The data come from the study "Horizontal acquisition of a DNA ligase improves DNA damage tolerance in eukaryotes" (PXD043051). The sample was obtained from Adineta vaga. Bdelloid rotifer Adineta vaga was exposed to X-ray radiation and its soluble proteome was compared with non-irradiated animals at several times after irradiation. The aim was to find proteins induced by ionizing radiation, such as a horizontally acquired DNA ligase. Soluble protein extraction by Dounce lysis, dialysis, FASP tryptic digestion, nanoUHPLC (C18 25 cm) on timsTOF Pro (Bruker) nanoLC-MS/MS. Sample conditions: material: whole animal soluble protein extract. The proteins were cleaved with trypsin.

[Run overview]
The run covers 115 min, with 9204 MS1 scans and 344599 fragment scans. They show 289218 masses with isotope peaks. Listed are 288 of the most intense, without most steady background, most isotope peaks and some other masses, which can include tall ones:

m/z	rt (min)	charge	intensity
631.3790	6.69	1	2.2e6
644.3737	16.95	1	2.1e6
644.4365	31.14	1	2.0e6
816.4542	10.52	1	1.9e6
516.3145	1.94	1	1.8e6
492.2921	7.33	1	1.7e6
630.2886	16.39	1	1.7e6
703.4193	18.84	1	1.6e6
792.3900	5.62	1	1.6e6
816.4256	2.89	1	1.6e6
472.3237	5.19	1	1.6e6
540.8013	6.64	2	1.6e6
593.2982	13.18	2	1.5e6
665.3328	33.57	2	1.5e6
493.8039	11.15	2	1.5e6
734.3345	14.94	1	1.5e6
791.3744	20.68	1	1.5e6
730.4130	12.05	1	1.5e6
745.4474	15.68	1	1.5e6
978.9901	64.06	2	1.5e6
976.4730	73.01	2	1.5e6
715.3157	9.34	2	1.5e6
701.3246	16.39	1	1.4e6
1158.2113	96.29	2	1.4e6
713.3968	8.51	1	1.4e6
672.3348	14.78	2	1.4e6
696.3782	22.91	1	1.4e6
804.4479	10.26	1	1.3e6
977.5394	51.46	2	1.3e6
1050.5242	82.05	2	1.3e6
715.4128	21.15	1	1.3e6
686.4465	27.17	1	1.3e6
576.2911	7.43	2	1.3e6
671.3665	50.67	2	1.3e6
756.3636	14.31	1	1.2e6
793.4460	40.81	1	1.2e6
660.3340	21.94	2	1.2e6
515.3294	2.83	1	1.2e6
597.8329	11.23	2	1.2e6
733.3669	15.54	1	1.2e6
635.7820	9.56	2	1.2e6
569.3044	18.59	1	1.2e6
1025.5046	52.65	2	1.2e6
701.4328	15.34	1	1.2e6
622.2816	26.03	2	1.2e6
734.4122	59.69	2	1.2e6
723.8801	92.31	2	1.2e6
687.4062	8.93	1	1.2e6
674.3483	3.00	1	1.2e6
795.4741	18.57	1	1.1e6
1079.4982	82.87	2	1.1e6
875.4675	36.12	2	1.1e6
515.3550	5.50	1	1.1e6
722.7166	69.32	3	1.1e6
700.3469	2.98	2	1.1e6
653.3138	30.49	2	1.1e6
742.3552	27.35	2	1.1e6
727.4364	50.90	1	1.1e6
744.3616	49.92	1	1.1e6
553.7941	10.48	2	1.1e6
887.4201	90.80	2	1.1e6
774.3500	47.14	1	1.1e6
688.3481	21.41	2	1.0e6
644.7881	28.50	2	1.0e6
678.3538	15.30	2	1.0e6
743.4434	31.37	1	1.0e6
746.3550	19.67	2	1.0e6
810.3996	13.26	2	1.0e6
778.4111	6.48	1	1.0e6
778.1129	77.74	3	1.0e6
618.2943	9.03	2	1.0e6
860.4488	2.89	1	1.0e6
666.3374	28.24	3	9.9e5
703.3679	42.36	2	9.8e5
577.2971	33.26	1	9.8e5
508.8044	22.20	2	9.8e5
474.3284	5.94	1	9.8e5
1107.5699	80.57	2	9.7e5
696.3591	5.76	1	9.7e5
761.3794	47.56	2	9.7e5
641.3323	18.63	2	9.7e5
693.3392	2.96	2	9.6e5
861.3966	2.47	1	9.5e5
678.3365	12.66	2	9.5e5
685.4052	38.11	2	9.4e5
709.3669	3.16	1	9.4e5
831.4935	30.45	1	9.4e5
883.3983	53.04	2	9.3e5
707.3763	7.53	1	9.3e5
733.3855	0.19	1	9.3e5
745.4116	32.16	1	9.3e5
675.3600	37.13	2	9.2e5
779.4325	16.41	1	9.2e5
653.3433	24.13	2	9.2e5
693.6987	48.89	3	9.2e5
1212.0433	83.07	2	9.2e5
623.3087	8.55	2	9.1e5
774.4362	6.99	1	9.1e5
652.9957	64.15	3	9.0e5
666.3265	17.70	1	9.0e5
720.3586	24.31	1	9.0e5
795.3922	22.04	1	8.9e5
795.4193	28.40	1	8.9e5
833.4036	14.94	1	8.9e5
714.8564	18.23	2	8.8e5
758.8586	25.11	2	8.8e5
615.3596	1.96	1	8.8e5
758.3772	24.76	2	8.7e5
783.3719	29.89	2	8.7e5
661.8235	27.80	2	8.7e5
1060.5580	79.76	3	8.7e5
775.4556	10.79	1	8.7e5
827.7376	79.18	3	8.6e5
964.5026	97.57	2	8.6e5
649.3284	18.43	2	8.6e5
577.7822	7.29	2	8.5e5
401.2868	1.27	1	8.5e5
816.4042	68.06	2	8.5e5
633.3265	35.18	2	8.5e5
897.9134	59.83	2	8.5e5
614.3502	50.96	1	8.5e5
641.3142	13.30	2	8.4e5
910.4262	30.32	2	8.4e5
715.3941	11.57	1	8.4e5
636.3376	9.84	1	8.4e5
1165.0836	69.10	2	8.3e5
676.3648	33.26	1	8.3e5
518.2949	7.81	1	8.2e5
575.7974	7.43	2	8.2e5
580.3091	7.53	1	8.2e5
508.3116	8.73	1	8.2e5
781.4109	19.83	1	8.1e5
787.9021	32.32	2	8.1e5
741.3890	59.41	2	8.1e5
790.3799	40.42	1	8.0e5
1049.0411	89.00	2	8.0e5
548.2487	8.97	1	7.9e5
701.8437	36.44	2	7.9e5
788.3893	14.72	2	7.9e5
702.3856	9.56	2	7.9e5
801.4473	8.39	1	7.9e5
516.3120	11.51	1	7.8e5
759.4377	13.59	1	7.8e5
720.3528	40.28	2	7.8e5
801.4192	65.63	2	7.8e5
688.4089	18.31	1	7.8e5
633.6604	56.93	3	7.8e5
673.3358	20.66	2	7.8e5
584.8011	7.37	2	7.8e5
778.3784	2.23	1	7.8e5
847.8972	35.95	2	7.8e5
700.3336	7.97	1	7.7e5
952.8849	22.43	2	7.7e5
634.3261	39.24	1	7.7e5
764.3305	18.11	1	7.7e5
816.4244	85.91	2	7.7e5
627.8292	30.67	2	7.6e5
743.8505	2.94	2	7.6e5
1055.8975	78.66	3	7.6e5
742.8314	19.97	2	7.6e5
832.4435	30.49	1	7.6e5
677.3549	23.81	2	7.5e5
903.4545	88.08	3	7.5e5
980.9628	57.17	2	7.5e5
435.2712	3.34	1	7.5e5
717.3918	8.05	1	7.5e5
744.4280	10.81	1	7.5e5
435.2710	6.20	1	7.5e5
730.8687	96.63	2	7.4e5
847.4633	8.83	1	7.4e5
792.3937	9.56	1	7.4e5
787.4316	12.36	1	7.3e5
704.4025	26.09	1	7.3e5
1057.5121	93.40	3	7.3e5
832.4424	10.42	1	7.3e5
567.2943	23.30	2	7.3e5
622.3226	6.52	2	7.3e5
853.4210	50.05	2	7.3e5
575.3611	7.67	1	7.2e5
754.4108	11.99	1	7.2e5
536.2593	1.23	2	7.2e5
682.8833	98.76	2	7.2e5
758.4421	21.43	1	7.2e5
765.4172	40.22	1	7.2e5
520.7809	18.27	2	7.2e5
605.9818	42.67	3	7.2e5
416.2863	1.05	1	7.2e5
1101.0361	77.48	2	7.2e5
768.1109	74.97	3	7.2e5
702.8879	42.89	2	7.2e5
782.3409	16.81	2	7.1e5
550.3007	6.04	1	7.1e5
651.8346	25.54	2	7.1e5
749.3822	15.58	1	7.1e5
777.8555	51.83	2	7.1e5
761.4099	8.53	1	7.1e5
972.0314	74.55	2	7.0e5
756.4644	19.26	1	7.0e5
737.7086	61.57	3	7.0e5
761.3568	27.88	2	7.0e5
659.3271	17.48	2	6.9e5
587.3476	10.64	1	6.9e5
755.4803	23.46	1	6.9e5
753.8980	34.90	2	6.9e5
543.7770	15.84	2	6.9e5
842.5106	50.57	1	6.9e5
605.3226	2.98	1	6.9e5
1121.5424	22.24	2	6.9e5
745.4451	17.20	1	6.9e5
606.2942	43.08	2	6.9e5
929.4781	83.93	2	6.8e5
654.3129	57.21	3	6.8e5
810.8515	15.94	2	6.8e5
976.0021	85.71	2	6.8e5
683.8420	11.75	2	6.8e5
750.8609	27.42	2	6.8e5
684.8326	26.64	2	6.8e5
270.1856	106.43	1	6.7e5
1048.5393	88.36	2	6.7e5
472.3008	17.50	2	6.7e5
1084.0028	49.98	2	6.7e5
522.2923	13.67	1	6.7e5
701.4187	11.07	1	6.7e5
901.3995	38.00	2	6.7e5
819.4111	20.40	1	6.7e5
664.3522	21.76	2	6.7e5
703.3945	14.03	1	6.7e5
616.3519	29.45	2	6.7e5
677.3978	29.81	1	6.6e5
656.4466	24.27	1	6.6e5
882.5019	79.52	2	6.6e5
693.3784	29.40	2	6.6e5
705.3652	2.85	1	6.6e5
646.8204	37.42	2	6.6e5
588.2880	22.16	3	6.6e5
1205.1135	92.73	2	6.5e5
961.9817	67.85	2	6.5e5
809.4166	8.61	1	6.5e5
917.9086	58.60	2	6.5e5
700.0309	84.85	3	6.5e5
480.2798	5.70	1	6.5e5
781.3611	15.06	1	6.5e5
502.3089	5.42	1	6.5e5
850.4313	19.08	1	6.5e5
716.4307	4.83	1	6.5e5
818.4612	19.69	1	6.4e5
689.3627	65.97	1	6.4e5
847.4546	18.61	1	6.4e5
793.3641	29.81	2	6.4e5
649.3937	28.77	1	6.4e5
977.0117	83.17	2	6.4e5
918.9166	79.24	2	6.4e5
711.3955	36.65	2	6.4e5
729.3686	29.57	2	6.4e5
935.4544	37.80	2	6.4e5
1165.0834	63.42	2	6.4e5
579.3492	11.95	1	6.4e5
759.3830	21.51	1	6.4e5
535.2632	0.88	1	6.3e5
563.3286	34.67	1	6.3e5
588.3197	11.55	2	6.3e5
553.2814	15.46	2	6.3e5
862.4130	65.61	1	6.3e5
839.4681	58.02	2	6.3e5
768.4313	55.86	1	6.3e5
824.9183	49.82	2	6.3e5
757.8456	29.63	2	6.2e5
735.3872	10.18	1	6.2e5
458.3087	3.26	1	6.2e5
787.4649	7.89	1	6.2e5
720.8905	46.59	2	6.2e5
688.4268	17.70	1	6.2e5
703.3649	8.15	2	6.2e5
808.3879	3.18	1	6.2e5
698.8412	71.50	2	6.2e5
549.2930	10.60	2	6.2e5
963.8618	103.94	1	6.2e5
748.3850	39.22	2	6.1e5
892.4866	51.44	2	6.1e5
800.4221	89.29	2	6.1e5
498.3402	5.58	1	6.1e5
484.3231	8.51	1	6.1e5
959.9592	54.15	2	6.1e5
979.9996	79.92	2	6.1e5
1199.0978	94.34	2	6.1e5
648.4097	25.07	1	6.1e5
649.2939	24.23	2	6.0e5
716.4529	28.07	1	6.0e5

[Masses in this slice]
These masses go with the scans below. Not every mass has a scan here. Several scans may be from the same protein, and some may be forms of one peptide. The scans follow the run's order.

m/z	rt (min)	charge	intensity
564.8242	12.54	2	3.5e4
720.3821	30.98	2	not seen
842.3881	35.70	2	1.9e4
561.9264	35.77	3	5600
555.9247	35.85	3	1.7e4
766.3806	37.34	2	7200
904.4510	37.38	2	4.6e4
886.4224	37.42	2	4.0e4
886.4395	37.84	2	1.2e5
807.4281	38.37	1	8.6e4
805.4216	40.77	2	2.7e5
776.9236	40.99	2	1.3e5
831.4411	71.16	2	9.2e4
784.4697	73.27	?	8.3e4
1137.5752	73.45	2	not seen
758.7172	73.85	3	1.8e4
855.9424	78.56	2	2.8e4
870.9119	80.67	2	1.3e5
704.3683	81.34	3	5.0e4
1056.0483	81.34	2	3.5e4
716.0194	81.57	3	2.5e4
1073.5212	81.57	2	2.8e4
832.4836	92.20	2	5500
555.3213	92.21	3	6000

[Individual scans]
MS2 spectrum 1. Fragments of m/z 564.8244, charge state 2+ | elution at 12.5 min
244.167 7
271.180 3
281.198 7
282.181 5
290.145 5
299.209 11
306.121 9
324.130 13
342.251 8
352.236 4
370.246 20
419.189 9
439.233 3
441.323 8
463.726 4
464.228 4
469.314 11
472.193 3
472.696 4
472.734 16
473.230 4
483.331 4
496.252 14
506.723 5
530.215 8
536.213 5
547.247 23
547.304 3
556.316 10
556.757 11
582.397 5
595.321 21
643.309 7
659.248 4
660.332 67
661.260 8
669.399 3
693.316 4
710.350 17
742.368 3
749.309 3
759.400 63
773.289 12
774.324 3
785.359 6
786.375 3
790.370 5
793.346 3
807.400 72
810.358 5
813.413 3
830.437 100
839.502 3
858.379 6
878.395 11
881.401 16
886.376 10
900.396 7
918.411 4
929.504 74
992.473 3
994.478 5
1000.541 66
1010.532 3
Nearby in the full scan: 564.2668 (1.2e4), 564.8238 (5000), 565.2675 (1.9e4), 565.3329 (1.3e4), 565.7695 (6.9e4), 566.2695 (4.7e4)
Fragment matches:
830.437,y(7)
929.504,y(8)
660.332,y(5)
1000.541,y(9)
759.400,y(6)
547.247,y(4)
370.246,b(4)
469.314,b(5)
299.209,b(3)
419.189,y(3)
342.251,a(4)
281.198,b(3)-H2O
643.309,y(5)-NH3
582.397,b(6)
282.181,b(3)-NH3
290.145,y(2)
352.236,b(4)-H2O
813.413,y(7)-NH3
742.368,y(6)-NH3
839.502,b(8)
Best hit: KAVAVLQEDR
Estimated confidence: almost certain, 99%
Source protein: C3H1-type domain-containing protein (EDS130_LOCUS19240, A0A814N366, Adineta ricciae)
Likely interfering peptide: ADHPDVGTYR, 2+, precursor 565.77. Ions: b(3) 324.130, y(3) 439.233, y(4) 496.252, b(5) 536.213, y(5) 595.321, y(6) 710.350, b(8) 793.346, y(7) 807.400

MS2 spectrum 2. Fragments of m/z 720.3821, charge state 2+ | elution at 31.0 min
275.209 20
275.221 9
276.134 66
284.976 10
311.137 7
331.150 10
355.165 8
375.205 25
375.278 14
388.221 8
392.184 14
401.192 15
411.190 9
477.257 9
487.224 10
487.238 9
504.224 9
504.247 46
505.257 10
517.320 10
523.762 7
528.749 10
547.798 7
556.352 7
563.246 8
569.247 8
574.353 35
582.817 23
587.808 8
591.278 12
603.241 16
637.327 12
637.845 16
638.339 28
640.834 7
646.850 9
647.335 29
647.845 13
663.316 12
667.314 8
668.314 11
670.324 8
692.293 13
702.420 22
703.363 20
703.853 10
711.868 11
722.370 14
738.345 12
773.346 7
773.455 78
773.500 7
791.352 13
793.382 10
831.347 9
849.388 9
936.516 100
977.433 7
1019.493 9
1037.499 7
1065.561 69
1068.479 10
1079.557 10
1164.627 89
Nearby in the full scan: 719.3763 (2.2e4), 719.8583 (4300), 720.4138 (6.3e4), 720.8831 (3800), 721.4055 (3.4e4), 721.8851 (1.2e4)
Fragment matches:
936.516,y(8)
1164.627,y(10)
773.455,y(7)
1065.561,y(9)
276.134,b(2)
504.247,b(4)
574.353,y(5)
647.335,b(11)²⁺
638.339,y(11)-NH3²⁺
375.205,b(3)
582.817,y(10)²⁺
702.420,y(6)
275.209,y(2)
637.845,y(11)-H2O²⁺
392.184,int(VEY)
738.345,b(6)
711.868,precursor-NH3²⁺
487.224,b(4)-NH3
849.388,b(7)-NH3
646.850,y(11)²⁺
667.314,b(5)
977.433,b(8)-H2O
556.352,y(5)-H2O
Best hit: FQVEYAQEAVKK
Estimated confidence: almost certain, 99%
Source protein: C3H1-type domain-containing protein (EDS130_LOCUS19240, A0A814N366, Adineta ricciae)

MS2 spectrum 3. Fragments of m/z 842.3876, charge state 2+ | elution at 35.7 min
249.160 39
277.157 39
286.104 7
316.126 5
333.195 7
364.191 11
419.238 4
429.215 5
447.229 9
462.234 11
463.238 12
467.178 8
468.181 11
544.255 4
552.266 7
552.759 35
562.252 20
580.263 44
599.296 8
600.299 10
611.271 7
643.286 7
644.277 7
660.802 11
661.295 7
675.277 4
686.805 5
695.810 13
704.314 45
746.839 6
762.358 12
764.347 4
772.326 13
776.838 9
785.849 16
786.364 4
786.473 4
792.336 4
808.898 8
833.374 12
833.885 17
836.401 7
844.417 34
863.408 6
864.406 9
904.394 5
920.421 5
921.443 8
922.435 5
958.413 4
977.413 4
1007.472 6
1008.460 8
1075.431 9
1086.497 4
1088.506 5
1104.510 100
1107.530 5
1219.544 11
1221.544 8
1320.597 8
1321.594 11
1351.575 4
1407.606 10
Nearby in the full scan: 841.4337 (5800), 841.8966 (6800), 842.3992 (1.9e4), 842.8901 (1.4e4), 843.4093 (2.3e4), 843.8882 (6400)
Fragment matches:
1104.510,y(9)
704.314,y(12)²⁺
580.263,b(5)
277.157,b(2)
249.160,a(2)
552.759,y(9)²⁺
562.252,b(5)-H2O
833.885,precursor-NH3²⁺
785.849,y(13)²⁺
695.810,y(12)-NH3²⁺
833.374,precursor-H2O²⁺
762.358,y(5)
462.234,y(3)
660.802,y(11)²⁺
364.191,b(3)
1219.544,y(10)
1321.594,y(11) iso1
1407.606,y(12)
447.229,b(4)-H2O
776.838,y(13)-H2O²⁺
599.296,y(4)
467.178,int(YSTD)
1320.597,y(11)
333.195,y(2)
552.266,a(5)
643.286,int(PSGTYH)
1007.472,y(8)
863.408,y(6)
920.421,y(7)
904.394,b(9)-H2O
544.255,y(9)-NH3²⁺
764.347,b(7)
1351.575,b(12)
1086.497,y(9)-H2O
Best hit: LYSTDPSGTYHEWK
Estimated confidence: almost certain, 99%
Source protein: C3H1-type domain-containing protein (EDS130_LOCUS19240, A0A814N366, Adineta ricciae)

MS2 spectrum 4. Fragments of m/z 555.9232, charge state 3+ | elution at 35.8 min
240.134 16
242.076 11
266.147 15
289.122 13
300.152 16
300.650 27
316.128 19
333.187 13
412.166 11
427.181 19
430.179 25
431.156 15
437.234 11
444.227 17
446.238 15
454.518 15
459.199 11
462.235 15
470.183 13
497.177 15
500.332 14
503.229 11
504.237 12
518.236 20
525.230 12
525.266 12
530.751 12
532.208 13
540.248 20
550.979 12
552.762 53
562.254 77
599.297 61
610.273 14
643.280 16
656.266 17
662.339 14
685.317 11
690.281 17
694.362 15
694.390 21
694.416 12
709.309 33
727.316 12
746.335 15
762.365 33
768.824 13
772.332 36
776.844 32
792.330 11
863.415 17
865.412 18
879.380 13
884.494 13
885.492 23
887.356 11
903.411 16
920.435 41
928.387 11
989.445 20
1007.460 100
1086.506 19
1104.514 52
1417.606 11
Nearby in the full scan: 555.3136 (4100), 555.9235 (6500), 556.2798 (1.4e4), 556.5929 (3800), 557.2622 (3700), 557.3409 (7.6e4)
Fragment matches:
1007.460,y(8)
562.254,b(5)
599.297,y(4)
552.762,y(9)²⁺
1104.514,y(9)
920.435,y(7)
762.365,y(5)
776.844,y(13)²⁺
989.445,y(8)-H2O
1086.506,y(9)-H2O
316.128,int(EW)
863.415,y(6)
444.227,y(3)-H2O
903.411,y(7)-NH3
300.152,y(4)²⁺
643.280,y(11)-NH3²⁺
746.335,b(7)
462.235,y(3)
610.273,y(10)²⁺
333.187,y(2)
504.237,y(8)²⁺
459.199,int(GTYH)
Best hit: LYST[Dehydrated]DPSGTYHEWK
Estimated confidence: about even, 50%
Other possibilities: LYS[Dehydrated]TDPSGTYHEWK (less likely, 35%)
Source protein: C3H1-type domain-containing protein (EDS130_LOCUS19240, A0A814N366, Adineta ricciae)

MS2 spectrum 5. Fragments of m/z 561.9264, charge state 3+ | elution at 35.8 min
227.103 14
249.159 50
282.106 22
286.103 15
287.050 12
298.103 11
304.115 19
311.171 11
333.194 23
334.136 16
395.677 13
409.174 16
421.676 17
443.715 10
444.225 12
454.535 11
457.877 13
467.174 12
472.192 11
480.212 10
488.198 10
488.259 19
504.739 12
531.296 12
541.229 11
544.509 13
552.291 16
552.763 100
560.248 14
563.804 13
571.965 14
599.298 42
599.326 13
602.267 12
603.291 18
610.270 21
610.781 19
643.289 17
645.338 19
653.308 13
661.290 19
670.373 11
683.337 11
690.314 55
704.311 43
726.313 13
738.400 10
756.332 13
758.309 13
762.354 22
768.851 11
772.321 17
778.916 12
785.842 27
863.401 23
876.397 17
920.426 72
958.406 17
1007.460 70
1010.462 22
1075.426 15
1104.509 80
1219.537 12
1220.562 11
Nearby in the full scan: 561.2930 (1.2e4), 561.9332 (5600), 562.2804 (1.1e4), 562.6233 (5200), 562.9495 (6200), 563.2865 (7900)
The same neutral mass as scan 3, in a different charge state and at about the same time. Recurring here: scan 3's y(6), y(7), y(8), y(9), y(9)²⁺, y(10), y(12)²⁺ and y(13)²⁺.
Fragment matches:
552.763,y(9)²⁺
1104.509,y(9)
920.426,y(7)
1007.460,y(8)
249.159,a(2)
704.311,y(12)²⁺
599.298,y(4)
785.842,y(13)²⁺
863.401,y(6)
333.194,y(2)
762.354,y(5)
610.270,y(10)²⁺
304.115,int(STD)
409.174,int(SGTY)
286.103,int(STD-H2O)
444.225,y(3)-H2O
467.174,int(YSTD)
1219.537,y(10)
Best hit: LYSTDPSGTYHEWK
Estimated confidence: almost certain, 99%
Source protein: C3H1-type domain-containing protein (EDS130_LOCUS19240, A0A814N366, Adineta ricciae)

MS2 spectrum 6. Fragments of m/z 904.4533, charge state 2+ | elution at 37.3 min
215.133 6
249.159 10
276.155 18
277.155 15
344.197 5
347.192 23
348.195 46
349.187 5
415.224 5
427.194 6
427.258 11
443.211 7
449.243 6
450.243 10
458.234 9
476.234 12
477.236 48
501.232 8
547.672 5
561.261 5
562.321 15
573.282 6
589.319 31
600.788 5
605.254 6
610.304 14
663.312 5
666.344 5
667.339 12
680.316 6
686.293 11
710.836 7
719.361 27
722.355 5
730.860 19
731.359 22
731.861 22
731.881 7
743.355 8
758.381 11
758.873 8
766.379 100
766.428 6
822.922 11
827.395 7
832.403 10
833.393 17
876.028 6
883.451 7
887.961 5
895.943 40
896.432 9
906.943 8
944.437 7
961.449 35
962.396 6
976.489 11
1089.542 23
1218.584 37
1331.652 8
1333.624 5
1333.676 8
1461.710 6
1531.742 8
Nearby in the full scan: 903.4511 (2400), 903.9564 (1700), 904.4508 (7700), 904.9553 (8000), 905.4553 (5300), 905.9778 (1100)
Fragment matches:
766.379,y(13)²⁺
477.236,b(4)
348.195,b(3)
895.943,precursor-NH3²⁺
1218.584,y(10)
961.449,y(8)
589.319,y(5)
719.361,b(6)
1089.542,y(9)
347.192,y(3)
731.861,b(12)²⁺ iso1
731.359,b(12)²⁺
730.860,y(12)²⁺
276.155,y(2)
277.155,b(2)
476.234,y(4)
822.922,y(14)²⁺
427.258,int(IAEI)
976.489,b(8)
832.403,y(7)
249.159,a(2)
501.232,int(EKEN)
1531.742,y(13)
443.211,int(AEIE)
1461.710,b(12)
415.224,b(7)-H2O²⁺
600.788,y(10)-H2O²⁺
666.344,y(11)²⁺
722.355,b(12)-H2O²⁺
Best hit: YIAEIEKENEIEAEK
Estimated confidence: almost certain, 99%
Source protein: C3H1-type domain-containing protein (EDS130_LOCUS19240, A0A814N366, Adineta ricciae)

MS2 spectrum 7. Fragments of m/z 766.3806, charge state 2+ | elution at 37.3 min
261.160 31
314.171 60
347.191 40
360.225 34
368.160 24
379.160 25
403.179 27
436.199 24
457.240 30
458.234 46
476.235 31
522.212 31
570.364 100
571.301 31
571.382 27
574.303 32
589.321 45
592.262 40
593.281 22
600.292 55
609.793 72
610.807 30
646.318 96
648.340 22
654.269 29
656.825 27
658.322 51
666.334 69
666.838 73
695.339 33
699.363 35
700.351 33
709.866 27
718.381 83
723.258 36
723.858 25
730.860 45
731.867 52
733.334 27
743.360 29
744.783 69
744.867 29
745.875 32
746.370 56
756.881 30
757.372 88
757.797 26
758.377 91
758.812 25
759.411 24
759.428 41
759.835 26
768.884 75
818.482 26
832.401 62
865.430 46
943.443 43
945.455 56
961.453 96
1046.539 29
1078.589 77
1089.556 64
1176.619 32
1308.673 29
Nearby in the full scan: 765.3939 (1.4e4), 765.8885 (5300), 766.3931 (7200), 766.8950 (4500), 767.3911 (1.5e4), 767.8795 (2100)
Compared with scan 6, the neutral mass is about 276.15 Da lighter. The peaks in common include that scan's y(3), y(4), y(5), y(7), y(8), y(9), y(11)²⁺ and y(12)²⁺. Moved by the same mass, divided by the ion's charge: scan 6's b(8) to 700.351 (b(6) here), b(12)²⁺ to 593.281 (b(10)²⁺ here).
Fragment matches:
961.453,y(8)
757.372,precursor-H2O²⁺
666.838,y(11)²⁺ iso1
609.793,y(10)²⁺
666.334,y(11)²⁺
1089.556,y(9)
832.401,y(7)
314.171,b(3)
589.321,y(5)
730.860,y(12)²⁺
943.443,b(8)
347.191,y(3)
700.351,b(6)
571.301,b(5)
476.235,y(4)
593.281,b(10)²⁺
Best hit: AEIEKENEIEAEK
Estimated confidence: almost certain, 99%
Source protein: C3H1-type domain-containing protein (EDS130_LOCUS19240, A0A814N366, Adineta ricciae)

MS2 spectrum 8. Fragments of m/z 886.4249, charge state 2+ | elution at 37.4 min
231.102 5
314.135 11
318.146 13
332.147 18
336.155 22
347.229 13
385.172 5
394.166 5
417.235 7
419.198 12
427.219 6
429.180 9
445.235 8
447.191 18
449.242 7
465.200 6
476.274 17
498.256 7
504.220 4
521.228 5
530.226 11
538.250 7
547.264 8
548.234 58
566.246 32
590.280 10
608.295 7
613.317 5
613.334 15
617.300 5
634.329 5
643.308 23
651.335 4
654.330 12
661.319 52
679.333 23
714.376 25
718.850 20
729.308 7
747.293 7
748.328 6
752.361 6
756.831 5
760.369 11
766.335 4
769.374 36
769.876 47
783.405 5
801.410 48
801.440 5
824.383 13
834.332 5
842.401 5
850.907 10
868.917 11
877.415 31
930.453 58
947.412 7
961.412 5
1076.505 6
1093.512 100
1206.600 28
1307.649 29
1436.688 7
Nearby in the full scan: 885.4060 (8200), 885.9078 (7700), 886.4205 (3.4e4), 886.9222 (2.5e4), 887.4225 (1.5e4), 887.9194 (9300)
Fragment matches:
1093.512,y(9)
548.234,b(5)-H2O
930.453,y(8)
661.319,b(6)-H2O
801.410,y(7)
769.876,y(13)²⁺ iso1
769.374,y(13)²⁺
566.246,b(5)
877.415,precursor-H2O²⁺
1307.649,y(11)
1206.600,y(10)
714.376,y(6)
679.333,b(6)
336.155,b(3)
718.850,y(12)²⁺
447.191,b(4)-H2O
332.147,int(TET)
476.274,y(4)
613.334,y(5)
318.146,b(3)-H2O
824.383,b(7)-H2O
347.229,y(3)
654.330,y(11)²⁺
760.369,y(13)-H2O²⁺
314.135,int(TET-H2O)
850.907,y(14)²⁺
547.264,y(9)²⁺
538.250,y(9)-H2O²⁺
1436.688,y(12)
1076.505,y(9)-NH3
465.200,b(4)
783.405,y(7)-H2O
756.831,b(13)²⁺
842.401,b(7)
651.335,a(6)
Best hit: AYTETIYESTHESIK
Estimated confidence: almost certain, 99%
Source protein: C3H1-type domain-containing protein (EDS130_LOCUS19240, A0A814N366, Adineta ricciae)

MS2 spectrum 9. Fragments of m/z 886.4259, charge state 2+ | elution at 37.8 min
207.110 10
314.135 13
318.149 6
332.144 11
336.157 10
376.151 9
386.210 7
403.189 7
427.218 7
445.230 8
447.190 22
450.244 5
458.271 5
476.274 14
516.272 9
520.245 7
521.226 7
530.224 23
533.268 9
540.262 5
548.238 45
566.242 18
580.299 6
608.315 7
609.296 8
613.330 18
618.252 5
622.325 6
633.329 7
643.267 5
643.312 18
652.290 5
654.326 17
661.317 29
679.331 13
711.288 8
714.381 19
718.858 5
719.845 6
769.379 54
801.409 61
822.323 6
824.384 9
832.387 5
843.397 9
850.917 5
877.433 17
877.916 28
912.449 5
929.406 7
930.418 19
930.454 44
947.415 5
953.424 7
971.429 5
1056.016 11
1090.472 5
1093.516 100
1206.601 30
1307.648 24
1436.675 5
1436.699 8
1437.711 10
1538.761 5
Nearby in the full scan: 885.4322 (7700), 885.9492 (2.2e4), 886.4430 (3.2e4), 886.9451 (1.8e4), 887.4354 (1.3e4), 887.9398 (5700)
The same precursor as scan 8 and at about the same time. Recurring here: that scan's y(9), y(10), y(11), y(11)²⁺, y(12), y(12)²⁺, y(13)²⁺ and y(14)²⁺.
Fragment matches:
1093.516,y(9)
801.409,y(7)
769.379,y(13)²⁺
548.238,b(5)-H2O
930.454,y(8)
1206.601,y(10)
661.317,b(6)-H2O
877.916,precursor-NH3²⁺
1307.648,y(11)
447.190,b(4)-H2O
714.381,y(6)
613.330,y(5)
566.242,b(5)
877.433,precursor-H2O²⁺
654.326,y(11)²⁺
476.274,y(4)
314.135,int(TET-H2O)
679.331,b(6)
332.144,int(TET)
336.157,b(3)
1437.711,y(12) iso1
207.110,a(2)
824.384,b(7)-H2O
445.230,int(TETI)
1436.699,y(12)
953.424,b(8)-H2O
318.149,b(3)-H2O
971.429,b(8)
718.858,y(12)²⁺
850.917,y(14)²⁺
912.449,y(8)-H2O
Best hit: AYTETIYESTHESIK
Estimated confidence: almost certain, 99%
Source protein: C3H1-type domain-containing protein (EDS130_LOCUS19240, A0A814N366, Adineta ricciae)

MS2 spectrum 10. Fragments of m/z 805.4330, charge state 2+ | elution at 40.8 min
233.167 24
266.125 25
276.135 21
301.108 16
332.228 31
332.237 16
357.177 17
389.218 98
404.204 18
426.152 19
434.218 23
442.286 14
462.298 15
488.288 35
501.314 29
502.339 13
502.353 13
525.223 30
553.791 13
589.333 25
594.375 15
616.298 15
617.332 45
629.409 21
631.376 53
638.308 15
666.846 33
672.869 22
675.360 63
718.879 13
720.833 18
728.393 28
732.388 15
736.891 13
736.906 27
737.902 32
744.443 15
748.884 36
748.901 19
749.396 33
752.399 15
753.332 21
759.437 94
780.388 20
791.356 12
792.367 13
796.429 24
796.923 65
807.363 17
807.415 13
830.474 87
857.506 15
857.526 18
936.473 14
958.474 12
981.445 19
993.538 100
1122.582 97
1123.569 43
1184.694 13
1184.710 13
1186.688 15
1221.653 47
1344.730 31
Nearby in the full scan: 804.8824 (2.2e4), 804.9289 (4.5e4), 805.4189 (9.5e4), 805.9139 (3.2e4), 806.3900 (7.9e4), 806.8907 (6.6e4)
Fragment matches:
993.538,y(8)
389.218,b(3)
1122.582,y(9)
759.437,y(6)
830.474,y(7)
796.923,precursor-NH3²⁺
675.360,y(11)²⁺
631.376,y(5)
1221.653,y(10)
617.332,b(5)
748.884,y(12)²⁺
488.288,b(4)
666.846,y(11)-NH3²⁺
332.228,y(2)
589.333,a(5)
233.167,a(2)
796.429,precursor-H2O²⁺
276.135,int(FQ)
780.388,b(6)
357.177,int(QVE)
752.399,a(6)
732.388,b(12)²⁺
502.339,y(4)
Best hit: LFQVEYAQEAVK[Carbamidomethyl]K
Estimated confidence: highly likely, 85%
Other possibilities: LFQVEYAQEAVKK[Carbamidomethyl] (less likely, 5%)
Source protein: C3H1-type domain-containing protein (EDS130_LOCUS19240, A0A814N366, Adineta ricciae)

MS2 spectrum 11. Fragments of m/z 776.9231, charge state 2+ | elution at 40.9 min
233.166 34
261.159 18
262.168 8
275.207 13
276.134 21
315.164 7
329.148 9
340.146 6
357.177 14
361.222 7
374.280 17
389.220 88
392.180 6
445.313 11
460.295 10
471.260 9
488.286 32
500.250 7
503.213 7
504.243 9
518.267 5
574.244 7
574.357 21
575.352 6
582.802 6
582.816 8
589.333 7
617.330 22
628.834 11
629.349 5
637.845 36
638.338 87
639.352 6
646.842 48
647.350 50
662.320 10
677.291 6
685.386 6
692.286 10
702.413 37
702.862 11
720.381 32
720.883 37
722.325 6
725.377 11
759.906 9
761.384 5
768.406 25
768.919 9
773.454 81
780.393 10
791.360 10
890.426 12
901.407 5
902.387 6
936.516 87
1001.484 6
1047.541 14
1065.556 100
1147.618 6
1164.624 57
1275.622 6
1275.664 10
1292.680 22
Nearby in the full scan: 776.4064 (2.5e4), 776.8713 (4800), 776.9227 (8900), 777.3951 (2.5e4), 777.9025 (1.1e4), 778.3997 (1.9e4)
Relative to scan 10, this peptide measures about 57.02 Da lighter. Shared peaks include scan 10's b(3), b(4), b(5) and b(6). Shifted by that mass: scan 10's y(2) to 275.207, y(4) to 445.313, y(5) to 574.357, y(6) to 702.413, y(7) to 773.454.
Fragment matches:
1065.556,y(9)
389.220,b(3)
936.516,y(8)
638.338,y(11)-NH3²⁺
773.454,y(7)
1164.624,y(10)
647.350,y(11)²⁺ iso1
646.842,y(11)²⁺
720.883,y(12)²⁺ iso1
702.413,y(6)
637.845,y(11)-H2O²⁺
233.166,a(2)
488.286,b(4)
720.381,y(12)²⁺
768.406,precursor-NH3²⁺
617.330,b(5)
1292.680,y(11)
276.134,int(FQ)
574.357,y(5)
261.159,b(2)
374.280,y(3)
357.177,int(QVE)
1047.541,y(9)-H2O
275.207,y(2)
445.313,y(4)
460.295,a(4)
780.393,b(6)
1275.664,y(11)-NH3
504.243,int(FQVE)
471.260,b(4)-NH3
329.148,int(AQE)
582.816,y(10)²⁺
589.333,a(5)
361.222,a(3)
685.386,y(6)-NH3
392.180,int(VEY)
Best hit: LFQVEYAQEAVKK
Estimated confidence: almost certain, 99%
Source protein: C3H1-type domain-containing protein (EDS130_LOCUS19240, A0A814N366, Adineta ricciae)

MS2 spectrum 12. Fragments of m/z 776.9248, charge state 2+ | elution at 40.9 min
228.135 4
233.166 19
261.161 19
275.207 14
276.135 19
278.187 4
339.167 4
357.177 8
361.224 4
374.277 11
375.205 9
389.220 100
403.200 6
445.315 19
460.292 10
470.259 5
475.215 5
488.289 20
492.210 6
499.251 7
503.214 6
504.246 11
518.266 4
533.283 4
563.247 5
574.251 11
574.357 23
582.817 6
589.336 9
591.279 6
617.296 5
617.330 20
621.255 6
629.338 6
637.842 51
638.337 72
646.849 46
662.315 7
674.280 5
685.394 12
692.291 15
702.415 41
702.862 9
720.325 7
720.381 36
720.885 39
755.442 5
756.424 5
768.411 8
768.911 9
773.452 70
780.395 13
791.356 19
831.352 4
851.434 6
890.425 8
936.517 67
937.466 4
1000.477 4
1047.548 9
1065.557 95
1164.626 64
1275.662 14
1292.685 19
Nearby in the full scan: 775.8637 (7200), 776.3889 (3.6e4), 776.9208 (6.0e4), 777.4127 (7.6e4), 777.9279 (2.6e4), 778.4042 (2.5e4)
The same precursor as scan 11 and at about the same time. The peaks in common include scan 11's y(7), y(8), y(9), y(10), y(10)²⁺, y(11), y(11)²⁺ and y(12)²⁺.
Fragment matches:
389.220,b(3)
1065.557,y(9)
638.337,y(11)-NH3²⁺
773.452,y(7)
936.517,y(8)
1164.626,y(10)
637.842,y(11)-H2O²⁺
646.849,y(11)²⁺
702.415,y(6)
720.885,y(12)²⁺ iso1
720.381,y(12)²⁺
574.357,y(5)
617.330,b(5)
488.289,b(4)
445.315,y(4)
1292.685,y(11)
261.161,b(2)
276.135,int(FQ)
233.166,a(2)
275.207,y(2)
1275.662,y(11)-NH3
780.395,b(6)
685.394,y(6)-NH3
374.277,y(3)
504.246,int(FQVE)
460.292,a(4)
768.911,precursor-NH3²⁺ iso1
1047.548,y(9)-H2O
589.336,a(5)
375.205,int(FQV)
768.411,precursor-NH3²⁺
357.177,int(QVE)
851.434,b(7)
492.210,int(EYAQ)
582.817,y(10)²⁺
756.424,y(7)-NH3
755.442,y(7)-H2O
228.135,int(QV)
339.167,int(QVE-H2O)
533.283,y(9)²⁺
361.224,a(3)
Best hit: LFQVEYAQEAVKK
Estimated confidence: almost certain, 99%
Source protein: C3H1-type domain-containing protein (EDS130_LOCUS19240, A0A814N366, Adineta ricciae)

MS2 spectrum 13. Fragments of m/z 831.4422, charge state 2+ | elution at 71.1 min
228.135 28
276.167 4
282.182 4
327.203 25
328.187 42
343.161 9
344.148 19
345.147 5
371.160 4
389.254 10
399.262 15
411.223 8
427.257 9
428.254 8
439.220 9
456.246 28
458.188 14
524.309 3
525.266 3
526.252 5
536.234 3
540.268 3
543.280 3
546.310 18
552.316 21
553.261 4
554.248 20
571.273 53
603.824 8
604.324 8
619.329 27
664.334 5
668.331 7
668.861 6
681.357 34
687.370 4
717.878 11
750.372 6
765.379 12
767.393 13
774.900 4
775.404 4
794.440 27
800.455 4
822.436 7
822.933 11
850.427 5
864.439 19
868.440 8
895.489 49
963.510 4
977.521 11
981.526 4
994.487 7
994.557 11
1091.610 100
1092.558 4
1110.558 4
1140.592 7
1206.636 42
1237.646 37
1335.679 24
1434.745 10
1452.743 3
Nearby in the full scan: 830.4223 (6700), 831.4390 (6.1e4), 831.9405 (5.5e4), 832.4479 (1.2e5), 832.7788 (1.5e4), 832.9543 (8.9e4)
Fragment matches:
1091.610,y(9)
571.273,b(5)
895.489,y(7)
1206.636,y(10)
681.357,y(5)
228.135,b(2)
456.246,b(4)
794.440,y(6)
327.203,b(3)
1335.679,y(11)
552.316,y(4)
554.248,b(5)-NH3
344.148,int(VED)
546.310,y(9)²⁺
458.188,int(NVED)
767.393,b(7)
994.557,y(8)
822.933,precursor-NH3²⁺
717.878,y(12)²⁺
389.254,y(3)
1434.745,y(12)
439.220,b(4)-NH3
343.161,int(NVE)
604.324,y(10)²⁺ iso1
603.824,y(10)²⁺
428.254,a(4)
868.440,b(8)
822.436,precursor-H2O²⁺
668.331,b(6)
750.372,b(7)-NH3
850.427,b(8)-H2O
664.334,y(5)-NH3
276.167,y(2)
981.526,b(9)
553.261,b(5)-H2O
775.404,y(13)²⁺ iso1
1110.558,b(10)
774.900,y(13)²⁺
963.510,b(9)-H2O
1092.558,b(10)-H2O
543.280,a(5)
Best hit: LNVEDPVTIEYITR
Estimated confidence: almost certain, 99%
Source protein: C3H1-type domain-containing protein (EDS130_LOCUS19240, A0A814N366, Adineta ricciae)

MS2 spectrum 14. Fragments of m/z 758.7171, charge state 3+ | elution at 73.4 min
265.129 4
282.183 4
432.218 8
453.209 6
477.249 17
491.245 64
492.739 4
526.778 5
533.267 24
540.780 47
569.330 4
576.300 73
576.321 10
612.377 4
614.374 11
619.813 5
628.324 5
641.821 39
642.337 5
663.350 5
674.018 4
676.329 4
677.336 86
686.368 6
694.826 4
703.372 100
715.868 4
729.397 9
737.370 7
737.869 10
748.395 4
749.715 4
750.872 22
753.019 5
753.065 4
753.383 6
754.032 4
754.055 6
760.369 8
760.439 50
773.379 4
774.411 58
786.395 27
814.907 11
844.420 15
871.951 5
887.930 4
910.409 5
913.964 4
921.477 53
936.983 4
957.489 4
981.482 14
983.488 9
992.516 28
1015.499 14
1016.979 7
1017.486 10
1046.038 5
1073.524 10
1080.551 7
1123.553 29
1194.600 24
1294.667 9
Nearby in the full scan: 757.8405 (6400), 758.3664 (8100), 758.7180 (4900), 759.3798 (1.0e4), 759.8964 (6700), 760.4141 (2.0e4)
Fragment matches:
703.372,y(7)
677.336,b(12)²⁺
576.300,b(10)²⁺
491.245,b(8)²⁺
774.411,y(8)
921.477,y(9)
540.780,b(9)²⁺
641.821,b(11)²⁺
1123.553,y(11)
992.516,y(10)
786.395,b(14)²⁺
533.267,y(5)
1194.600,y(12)
750.872,b(13)²⁺
844.420,b(7)
981.482,b(8)
814.907,b(15)²⁺
614.374,b(5)
1073.524,y(20)²⁺
1017.486,y(19)²⁺ iso1
729.397,b(6)
432.218,y(4)
1016.979,y(19)²⁺
1080.551,b(9)
957.489,b(18)²⁺
773.379,y(15)²⁺
936.983,y(18)²⁺
715.868,y(14)²⁺
Best hit: KIC[Carbamidomethyl]VLDDHVAMAFAGLTADAR
Estimated confidence: almost certain, 99%
Source protein: C3H1-type domain-containing protein (EDS130_LOCUS19240, A0A814N366, Adineta ricciae)

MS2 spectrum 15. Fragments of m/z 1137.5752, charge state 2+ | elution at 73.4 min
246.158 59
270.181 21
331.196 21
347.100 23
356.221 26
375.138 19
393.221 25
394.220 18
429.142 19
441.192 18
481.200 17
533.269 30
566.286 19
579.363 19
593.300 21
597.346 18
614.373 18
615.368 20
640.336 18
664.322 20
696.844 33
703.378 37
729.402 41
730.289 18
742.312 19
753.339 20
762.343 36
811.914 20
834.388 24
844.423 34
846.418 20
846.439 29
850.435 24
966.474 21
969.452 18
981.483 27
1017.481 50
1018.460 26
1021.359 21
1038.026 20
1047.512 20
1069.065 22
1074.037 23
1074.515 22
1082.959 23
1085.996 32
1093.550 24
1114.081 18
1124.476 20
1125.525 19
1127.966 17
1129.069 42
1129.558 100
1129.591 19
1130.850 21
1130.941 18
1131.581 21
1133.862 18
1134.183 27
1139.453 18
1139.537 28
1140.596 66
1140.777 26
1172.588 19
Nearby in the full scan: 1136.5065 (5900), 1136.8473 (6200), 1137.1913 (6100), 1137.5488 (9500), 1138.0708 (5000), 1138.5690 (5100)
The same neutral mass as scan 14, in a different charge state and at about the same time. Shared peaks include that scan's b(5), b(6), b(7), b(8), y(5) and y(7).
Fragment matches:
246.158,y(2)
1129.069,precursor-NH3²⁺
729.402,b(6)
703.378,y(7)
844.423,b(7)
533.269,y(5)
981.483,b(8)
614.373,b(5)
597.346,b(5)-NH3
Best hit: KIC[Carbamidomethyl]VLDDHVAMAFAGLTADAR
Estimated confidence: highly likely, 90%
Source protein: C3H1-type domain-containing protein (EDS130_LOCUS19240, A0A814N366, Adineta ricciae)

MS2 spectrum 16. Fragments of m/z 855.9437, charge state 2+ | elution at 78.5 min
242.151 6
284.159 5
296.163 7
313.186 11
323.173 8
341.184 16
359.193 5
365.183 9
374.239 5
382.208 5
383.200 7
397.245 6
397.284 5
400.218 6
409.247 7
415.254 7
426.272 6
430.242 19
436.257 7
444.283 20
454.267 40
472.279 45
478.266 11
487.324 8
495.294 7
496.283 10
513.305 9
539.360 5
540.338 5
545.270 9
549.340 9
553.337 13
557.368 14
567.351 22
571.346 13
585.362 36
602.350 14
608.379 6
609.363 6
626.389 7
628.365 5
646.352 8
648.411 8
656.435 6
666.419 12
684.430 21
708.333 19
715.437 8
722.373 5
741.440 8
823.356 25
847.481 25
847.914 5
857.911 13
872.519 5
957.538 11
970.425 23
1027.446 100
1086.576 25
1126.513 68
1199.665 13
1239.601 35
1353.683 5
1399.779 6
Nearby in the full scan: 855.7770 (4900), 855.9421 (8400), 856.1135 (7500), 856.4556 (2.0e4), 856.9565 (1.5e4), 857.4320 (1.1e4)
Fragment matches:
1027.446,y(9)
1126.513,y(10)
472.279,b(5)
454.267,b(5)-H2O
585.362,b(6)
1239.601,y(11)
823.356,y(7)
970.425,y(8)
567.351,b(6)-H2O
684.430,b(7)
444.283,a(5)
708.333,y(6)
430.242,y(4)
341.184,b(4)-H2O
557.368,a(6)
666.419,b(7)-H2O
545.270,y(5)
741.440,b(8)
415.254,int(LSTL)
656.435,a(7)
359.193,b(4)
Best hit: GLSTLIVGFDYDGTPR
Estimated confidence: almost certain, 99%
Source protein: C3H1-type domain-containing protein (EDS130_LOCUS19240, A0A814N366, Adineta ricciae)

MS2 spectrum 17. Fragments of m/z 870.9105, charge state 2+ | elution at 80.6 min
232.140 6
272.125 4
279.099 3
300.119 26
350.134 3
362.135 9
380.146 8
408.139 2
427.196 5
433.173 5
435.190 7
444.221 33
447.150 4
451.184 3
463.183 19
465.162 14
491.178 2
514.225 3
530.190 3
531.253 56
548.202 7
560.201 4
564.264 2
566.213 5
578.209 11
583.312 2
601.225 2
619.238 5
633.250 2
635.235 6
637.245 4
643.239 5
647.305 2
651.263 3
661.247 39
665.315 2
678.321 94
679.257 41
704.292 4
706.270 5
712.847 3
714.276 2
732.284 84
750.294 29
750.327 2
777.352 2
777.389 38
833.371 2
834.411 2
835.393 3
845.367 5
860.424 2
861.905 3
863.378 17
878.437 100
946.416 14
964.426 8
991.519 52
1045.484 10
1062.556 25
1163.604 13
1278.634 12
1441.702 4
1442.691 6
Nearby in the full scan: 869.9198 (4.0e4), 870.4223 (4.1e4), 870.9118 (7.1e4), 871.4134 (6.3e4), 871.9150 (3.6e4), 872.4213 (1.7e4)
Fragment matches:
878.437,y(8)
678.321,y(6)
732.284,b(7)-H2O
531.253,y(5)
991.519,y(9)
679.257,b(6)
661.247,b(6)-H2O
777.389,y(7)
444.221,y(4)
750.294,b(7)
300.119,b(3)
1062.556,y(10)
463.183,b(4)
863.378,b(8)
465.162,int(GEYD)
946.416,b(9)-H2O
1163.604,y(11)
1278.634,y(12)
578.209,b(5)
1045.484,b(10)-H2O
362.135,int(YDT-H2O)
380.146,int(YDT)
964.426,b(9)
435.190,a(4)
232.140,y(2)
845.367,b(8)-H2O
427.196,y(4)-NH3
560.201,b(5)-H2O
272.125,a(3)
1441.702,y(13)
451.184,int(YDTA)
279.099,int(YD)
350.134,int(GEY)
651.263,a(6)
861.905,precursor-H2O²⁺
514.225,y(5)-NH3
408.139,int(EYD)
860.424,y(8)-H2O
777.352,y(14)-NH3²⁺
Best hit: [Acetyl]-AGEYDTAITVFSPDGR
Estimated confidence: almost certain, 99%
Source protein: C3H1-type domain-containing protein (EDS130_LOCUS19240, A0A814N366, Adineta ricciae)

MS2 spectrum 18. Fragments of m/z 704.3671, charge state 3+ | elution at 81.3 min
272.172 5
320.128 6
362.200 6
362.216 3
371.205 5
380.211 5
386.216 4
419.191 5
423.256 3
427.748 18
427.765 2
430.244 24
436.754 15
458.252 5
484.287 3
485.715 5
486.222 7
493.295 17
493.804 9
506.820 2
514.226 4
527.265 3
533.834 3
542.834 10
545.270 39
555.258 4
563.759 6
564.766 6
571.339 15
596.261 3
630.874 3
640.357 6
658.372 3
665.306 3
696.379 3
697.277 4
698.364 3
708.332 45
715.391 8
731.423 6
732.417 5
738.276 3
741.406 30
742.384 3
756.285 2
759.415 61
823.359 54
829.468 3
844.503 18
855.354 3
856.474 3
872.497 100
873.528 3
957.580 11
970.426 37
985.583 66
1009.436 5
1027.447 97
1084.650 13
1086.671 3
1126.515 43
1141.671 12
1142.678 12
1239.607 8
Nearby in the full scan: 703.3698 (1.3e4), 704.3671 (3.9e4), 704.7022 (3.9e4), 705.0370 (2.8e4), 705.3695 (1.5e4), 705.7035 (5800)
Against scan 16, this peptide measures about 400.21 Da heavier. Recurring here: scan 16's y(4), y(5), y(6), y(7), y(8), y(9), y(10) and y(11). Shifted by that mass: that scan's b(4) to 759.415 (b(7) here), b(5) to 872.497 (b(8) here), b(6) to 985.583 (b(9) here), b(7) to 1084.650 (b(10) here), b(8) to 1141.671 (b(11) here).
Fragment matches:
872.497,b(8)
1027.447,y(9)
985.583,b(9)
759.415,b(7)
823.359,y(7)
708.332,y(6)
1126.515,y(10)
545.270,y(5)
970.426,y(8)
741.406,b(7)-H2O
430.244,y(4)
844.503,a(8)
427.748,b(8)-H2O²⁺
493.295,b(9)²⁺
571.339,b(5)
436.754,b(8)²⁺
1084.650,b(10)
1142.678,b(11) iso1
1141.671,b(11)
542.834,b(10)²⁺
1239.607,y(11)
640.357,b(6)-H2O
731.423,a(7)
563.759,y(10)²⁺
272.172,y(2)
485.715,y(8)²⁺
371.205,b(7)-H2O²⁺
380.211,b(7)²⁺
1009.436,y(9)-H2O
419.191,int(VGFD)
458.252,b(4)
514.226,y(9)²⁺
698.364,precursor-H2O³⁺
484.287,b(9)-H2O²⁺
742.384,b(7)-NH3
658.372,b(6)
Best hit: RPFGLSTLIVGFDYDGTPR
Estimated confidence: almost certain, 99%
Source protein: C3H1-type domain-containing protein (EDS130_LOCUS19240, A0A814N366, Adineta ricciae)

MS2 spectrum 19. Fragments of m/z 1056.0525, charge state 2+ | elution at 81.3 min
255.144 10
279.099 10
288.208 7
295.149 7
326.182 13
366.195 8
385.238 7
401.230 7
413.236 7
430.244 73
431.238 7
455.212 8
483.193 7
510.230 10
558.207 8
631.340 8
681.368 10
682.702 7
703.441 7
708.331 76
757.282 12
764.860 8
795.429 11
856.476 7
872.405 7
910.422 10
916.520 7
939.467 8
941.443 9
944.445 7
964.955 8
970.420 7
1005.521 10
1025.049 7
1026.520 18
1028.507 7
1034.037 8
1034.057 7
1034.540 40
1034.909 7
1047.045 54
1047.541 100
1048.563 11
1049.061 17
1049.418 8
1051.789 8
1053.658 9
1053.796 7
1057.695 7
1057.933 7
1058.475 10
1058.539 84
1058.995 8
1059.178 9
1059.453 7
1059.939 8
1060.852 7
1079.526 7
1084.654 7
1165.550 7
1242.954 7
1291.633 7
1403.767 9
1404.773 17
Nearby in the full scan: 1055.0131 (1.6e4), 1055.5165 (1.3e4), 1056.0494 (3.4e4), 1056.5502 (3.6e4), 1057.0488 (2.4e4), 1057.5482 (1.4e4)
Same neutral mass as scan 18, in a different charge state and at about the same time. Shared peaks include that scan's b(10), y(4), y(6) and y(8).
Fragment matches:
1047.541,precursor-NH3²⁺
708.331,y(6)
430.244,y(4)
1047.045,precursor-H2O²⁺
255.144,y(2)-NH3
1403.767,b(13)
1084.654,b(10)
401.230,b(3)
970.420,y(8)
Best hit: RPFGLSTLIVGFDYDGTPR
Estimated confidence: highly likely, 90%
Source protein: C3H1-type domain-containing protein (EDS130_LOCUS19240, A0A814N366, Adineta ricciae)

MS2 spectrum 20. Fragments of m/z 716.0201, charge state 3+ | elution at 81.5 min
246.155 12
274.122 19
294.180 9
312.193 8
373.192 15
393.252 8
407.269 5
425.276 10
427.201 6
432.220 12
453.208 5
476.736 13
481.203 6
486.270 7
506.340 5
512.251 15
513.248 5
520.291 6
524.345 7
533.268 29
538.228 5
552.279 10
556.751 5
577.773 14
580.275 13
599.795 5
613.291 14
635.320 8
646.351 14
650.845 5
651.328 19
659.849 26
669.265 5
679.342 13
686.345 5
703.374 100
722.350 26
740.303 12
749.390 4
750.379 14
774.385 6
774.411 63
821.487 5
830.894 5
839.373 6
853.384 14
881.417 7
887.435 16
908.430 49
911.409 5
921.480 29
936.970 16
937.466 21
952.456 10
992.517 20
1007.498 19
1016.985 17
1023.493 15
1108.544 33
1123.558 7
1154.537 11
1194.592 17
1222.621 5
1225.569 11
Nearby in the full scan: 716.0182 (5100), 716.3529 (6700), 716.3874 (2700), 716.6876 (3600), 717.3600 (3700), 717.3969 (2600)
Compared with scan 14, the neutral mass is about 128.09 Da lighter. Shared peaks include that scan's y(7), y(8), y(9), y(10), y(11), y(12), y(18)²⁺ and y(19)²⁺. Moved by the same mass, divided by the ion's charge: scan 14's b(8) to 853.384 (b(7) here), b(8)²⁺ to 427.201 (b(7)²⁺ here), b(9) to 952.456 (b(8) here), b(9)²⁺ to 476.736 (b(8)²⁺ here), b(10)²⁺ to 512.251 (b(9)²⁺ here).
Fragment matches:
703.374,y(7)
774.411,y(8)
533.268,y(5)
921.480,y(9)
722.350,b(13)²⁺
937.466,y(18)²⁺ iso1
992.517,y(10)
274.122,b(2)
1194.592,y(12)
1016.985,y(19)²⁺
936.970,y(18)²⁺
887.435,y(17)²⁺
373.192,b(3)
512.251,b(9)²⁺
1023.493,b(9)
577.773,b(10)²⁺
646.351,y(6)
613.291,b(11)²⁺
853.384,b(7)
476.736,b(8)²⁺
246.155,y(2)
432.220,y(4)
1154.537,b(10)
1225.569,b(11)
952.456,b(8)
1123.558,y(11)
486.270,b(4)
427.201,b(7)²⁺
481.203,int(LDDH)
686.345,y(7)-NH3
830.894,y(16)²⁺
Best hit: IC[Carbamidomethyl]VLDDHVAMAFAGLTADAR
Estimated confidence: almost certain, 99%
Source protein: C3H1-type domain-containing protein (EDS130_LOCUS19240, A0A814N366, Adineta ricciae)

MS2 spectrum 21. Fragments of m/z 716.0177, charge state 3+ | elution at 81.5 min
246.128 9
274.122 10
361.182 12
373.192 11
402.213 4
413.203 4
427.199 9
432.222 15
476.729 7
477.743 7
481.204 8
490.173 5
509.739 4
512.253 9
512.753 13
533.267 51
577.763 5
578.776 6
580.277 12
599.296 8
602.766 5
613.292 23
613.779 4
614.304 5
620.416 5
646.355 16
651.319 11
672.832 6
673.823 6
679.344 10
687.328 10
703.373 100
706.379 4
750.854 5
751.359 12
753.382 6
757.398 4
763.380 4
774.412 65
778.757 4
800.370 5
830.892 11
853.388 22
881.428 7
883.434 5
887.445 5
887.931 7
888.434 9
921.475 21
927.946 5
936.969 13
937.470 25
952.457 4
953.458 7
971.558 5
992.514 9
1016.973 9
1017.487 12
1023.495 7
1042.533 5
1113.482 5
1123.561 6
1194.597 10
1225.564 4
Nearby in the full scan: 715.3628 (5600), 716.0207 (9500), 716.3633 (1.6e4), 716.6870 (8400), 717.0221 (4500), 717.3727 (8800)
The same precursor as scan 20 and at about the same time. The peaks in common include that scan's y(9), y(10), y(11), y(12), y(16)²⁺, y(17)²⁺, y(18)²⁺ and y(19)²⁺.
Fragment matches:
703.373,y(7)
774.412,y(8)
533.267,y(5)
937.470,y(18)²⁺ iso1
613.292,b(11)²⁺
853.388,b(7)
921.475,y(9)
646.355,y(6)
432.222,y(4)
936.969,y(18)²⁺
361.182,y(3)
373.192,b(3)
830.892,y(16)²⁺
274.122,b(2)
1194.597,y(12)
1016.973,y(19)²⁺
512.253,b(9)²⁺
427.199,b(7)²⁺
246.128,a(2)
992.514,y(10)
481.204,int(LDDH)
476.729,b(8)²⁺
1023.495,b(9)
1123.561,y(11)
577.763,b(10)²⁺
887.445,y(17)²⁺
750.854,b(14)²⁺
1225.564,b(11)
757.398,y(8)-NH3
952.457,b(8)
Best hit: IC[Carbamidomethyl]VLDDHVAMAFAGLTADAR
Estimated confidence: almost certain, 99%
Source protein: C3H1-type domain-containing protein (EDS130_LOCUS19240, A0A814N366, Adineta ricciae)

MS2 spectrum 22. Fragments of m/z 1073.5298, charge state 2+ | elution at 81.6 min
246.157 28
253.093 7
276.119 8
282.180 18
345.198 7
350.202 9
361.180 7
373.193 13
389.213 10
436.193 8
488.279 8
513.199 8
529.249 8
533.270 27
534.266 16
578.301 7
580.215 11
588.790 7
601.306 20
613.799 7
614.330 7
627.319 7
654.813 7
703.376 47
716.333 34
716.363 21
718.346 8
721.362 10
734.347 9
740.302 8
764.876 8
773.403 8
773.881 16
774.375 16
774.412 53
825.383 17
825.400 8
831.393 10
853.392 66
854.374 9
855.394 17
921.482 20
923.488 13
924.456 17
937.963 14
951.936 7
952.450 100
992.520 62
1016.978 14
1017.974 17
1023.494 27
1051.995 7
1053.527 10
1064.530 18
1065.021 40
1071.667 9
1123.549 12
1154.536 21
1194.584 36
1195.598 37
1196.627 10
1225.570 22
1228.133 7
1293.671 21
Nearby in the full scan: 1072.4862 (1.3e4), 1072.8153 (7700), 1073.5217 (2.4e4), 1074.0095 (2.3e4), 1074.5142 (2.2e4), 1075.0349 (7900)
The same neutral mass as scan 20, at another charge and at about the same time. The peaks in common include scan 20's y(5), y(7), y(8), y(9), y(10), y(11), y(12) and y(19)²⁺.
Fragment matches:
952.450,b(8)
853.392,b(7)
992.520,y(10)
774.412,y(8)
703.376,y(7)
1065.021,precursor-NH3²⁺
1195.598,y(12) iso1
1194.584,y(12)
716.333,b(6)
246.157,y(2)
533.270,y(5)
1023.494,b(9)
1225.570,b(11)
1154.536,b(10)
1293.671,y(13)
601.306,b(5)
921.482,y(9)
1064.530,precursor-H2O²⁺
1016.978,y(19)²⁺
373.193,b(3)
1123.549,y(11)
825.400,a(7)
764.876,y(15)-NH3²⁺
361.180,y(3)
588.790,y(12)-H2O²⁺
253.093,int(DH)
345.198,a(3)
Best hit: IC[Carbamidomethyl]VLDDHVAMAFAGLTADAR
Estimated confidence: almost certain, 99%
Source protein: C3H1-type domain-containing protein (EDS130_LOCUS19240, A0A814N366, Adineta ricciae)

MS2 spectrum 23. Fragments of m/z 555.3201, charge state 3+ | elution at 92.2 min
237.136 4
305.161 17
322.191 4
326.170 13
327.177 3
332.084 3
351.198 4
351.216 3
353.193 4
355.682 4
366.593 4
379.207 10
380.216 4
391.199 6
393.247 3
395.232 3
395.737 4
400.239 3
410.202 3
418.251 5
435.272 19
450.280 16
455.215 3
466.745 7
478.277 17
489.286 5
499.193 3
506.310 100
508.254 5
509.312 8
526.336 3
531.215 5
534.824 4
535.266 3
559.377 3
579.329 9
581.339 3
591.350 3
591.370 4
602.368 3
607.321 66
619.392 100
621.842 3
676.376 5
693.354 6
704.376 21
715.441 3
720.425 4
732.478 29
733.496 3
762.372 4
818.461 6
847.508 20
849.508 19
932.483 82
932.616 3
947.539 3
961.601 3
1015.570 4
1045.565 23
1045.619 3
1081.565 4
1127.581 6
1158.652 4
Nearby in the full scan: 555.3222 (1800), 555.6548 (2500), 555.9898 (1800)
Fragment matches:
506.310,y(4)
619.392,y(5)
932.483,b(9)
607.321,b(6)
732.478,y(6)
1045.565,b(10)
704.376,b(7)
847.508,y(7)
435.272,y(3)
478.277,b(5)
305.161,y(2)-NH3
450.280,a(5)
326.170,int(VEP)
379.207,b(4)
579.329,a(6)
466.745,b(9)²⁺
489.286,y(4)-NH3
676.376,a(7)
418.251,y(3)-NH3
322.191,y(2)
1158.652,b(11)
237.136,int(HV)
602.368,y(5)-NH3
351.216,a(4)
715.441,y(6)-NH3
455.215,int(EPLD)
Best hit: GLAHVEPLDIIALFR
Estimated confidence: almost certain, 99%
Source protein: C3H1-type domain-containing protein (EDS130_LOCUS19240, A0A814N366, Adineta ricciae)

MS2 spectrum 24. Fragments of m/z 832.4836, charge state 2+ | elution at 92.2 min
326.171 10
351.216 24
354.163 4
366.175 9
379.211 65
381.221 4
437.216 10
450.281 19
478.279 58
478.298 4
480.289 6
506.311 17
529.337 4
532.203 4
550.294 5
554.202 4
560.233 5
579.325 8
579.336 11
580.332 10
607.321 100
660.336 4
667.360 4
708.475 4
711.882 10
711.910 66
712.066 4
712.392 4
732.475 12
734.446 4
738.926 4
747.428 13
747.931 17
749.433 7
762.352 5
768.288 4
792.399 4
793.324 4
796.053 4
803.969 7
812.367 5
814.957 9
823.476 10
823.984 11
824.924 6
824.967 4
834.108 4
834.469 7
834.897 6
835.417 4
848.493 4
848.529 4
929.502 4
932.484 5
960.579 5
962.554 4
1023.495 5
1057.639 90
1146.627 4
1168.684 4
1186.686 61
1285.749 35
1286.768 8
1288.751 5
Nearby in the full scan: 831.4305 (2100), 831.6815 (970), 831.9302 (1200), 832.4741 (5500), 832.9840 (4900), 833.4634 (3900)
Same neutral mass as scan 23, at another charge and at about the same time. Recurring here: scan 23's b(4), b(5), b(6), b(9), y(4) and y(6).
Fragment matches:
607.321,b(6)
1057.639,y(9)
711.910,y(12)²⁺
379.211,b(4)
1186.686,y(10)
478.279,b(5)
1285.749,y(11)
351.216,a(4)
450.281,a(5)
506.311,y(4)
747.931,y(13)²⁺ iso1
747.428,y(13)²⁺
732.475,y(6)
823.984,precursor-H2O²⁺ iso1
437.216,int(AHVE)
326.171,int(VEP)
823.476,precursor-H2O²⁺
366.175,int(HVE)
579.325,a(6)
803.969,y(14)²⁺
932.484,b(9)
960.579,y(8)
1168.684,y(10)-H2O
738.926,y(13)-NH3²⁺
Best hit: GLAHVEPLDIIALFR
Estimated confidence: almost certain, 99%
Source protein: C3H1-type domain-containing protein (EDS130_LOCUS19240, A0A814N366, Adineta ricciae)

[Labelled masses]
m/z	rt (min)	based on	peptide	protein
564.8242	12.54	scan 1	KAVAVLQEDR	C3H1-type domain-containing protein (A0A814N366)
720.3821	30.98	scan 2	FQVEYAQEAVKK	C3H1-type domain-containing protein (A0A814N366)
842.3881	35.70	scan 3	LYSTDPSGTYHEWK	C3H1-type domain-containing protein (A0A814N366)
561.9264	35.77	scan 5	LYSTDPSGTYHEWK	C3H1-type domain-containing protein (A0A814N366)
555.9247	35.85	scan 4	LYST[Dehydrated]DPSGTYHEWK (site uncertain)	C3H1-type domain-containing protein (A0A814N366)
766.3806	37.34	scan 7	AEIEKENEIEAEK	C3H1-type domain-containing protein (A0A814N366)
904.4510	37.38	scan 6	YIAEIEKENEIEAEK	C3H1-type domain-containing protein (A0A814N366)
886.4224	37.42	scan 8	AYTETIYESTHESIK	C3H1-type domain-containing protein (A0A814N366)
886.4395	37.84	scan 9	AYTETIYESTHESIK	C3H1-type domain-containing protein (A0A814N366)
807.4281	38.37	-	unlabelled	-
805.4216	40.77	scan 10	LFQVEYAQEAVK[Carbamidomethyl]K (site uncertain)	C3H1-type domain-containing protein (A0A814N366)
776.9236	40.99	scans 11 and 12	LFQVEYAQEAVKK	C3H1-type domain-containing protein (A0A814N366)
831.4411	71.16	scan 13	LNVEDPVTIEYITR	C3H1-type domain-containing protein (A0A814N366)
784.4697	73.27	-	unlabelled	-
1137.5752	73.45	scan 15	KIC[Carbamidomethyl]VLDDHVAMAFAGLTADAR	C3H1-type domain-containing protein (A0A814N366)
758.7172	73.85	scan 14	KIC[Carbamidomethyl]VLDDHVAMAFAGLTADAR	C3H1-type domain-containing protein (A0A814N366)
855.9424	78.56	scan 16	GLSTLIVGFDYDGTPR	C3H1-type domain-containing protein (A0A814N366)
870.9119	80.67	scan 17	[Acetyl]-AGEYDTAITVFSPDGR	C3H1-type domain-containing protein (A0A814N366)
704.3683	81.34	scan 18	RPFGLSTLIVGFDYDGTPR	C3H1-type domain-containing protein (A0A814N366)
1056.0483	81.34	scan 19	RPFGLSTLIVGFDYDGTPR	C3H1-type domain-containing protein (A0A814N366)
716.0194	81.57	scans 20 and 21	IC[Carbamidomethyl]VLDDHVAMAFAGLTADAR	C3H1-type domain-containing protein (A0A814N366)
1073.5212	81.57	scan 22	IC[Carbamidomethyl]VLDDHVAMAFAGLTADAR	C3H1-type domain-containing protein (A0A814N366)
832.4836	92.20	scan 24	GLAHVEPLDIIALFR	C3H1-type domain-containing protein (A0A814N366)
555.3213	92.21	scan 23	GLAHVEPLDIIALFR	C3H1-type domain-containing protein (A0A814N366)

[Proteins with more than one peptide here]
- Scans 1, 2, 3, 4, 5, 6, 7, 8, 9, 10, 11, 12, 13, 14, 15, 16, 17, 18, 19, 20, 21, 22, 23 and 24: 14 peptides of C3H1-type domain-containing protein (EDS130_LOCUS19240, A0A814N366, Adineta ricciae). These scans cover residues 67-95, 115-124, 128-148, 163-176, 192-224, 242-256, 295-309 and 556-570 of its 616 residues.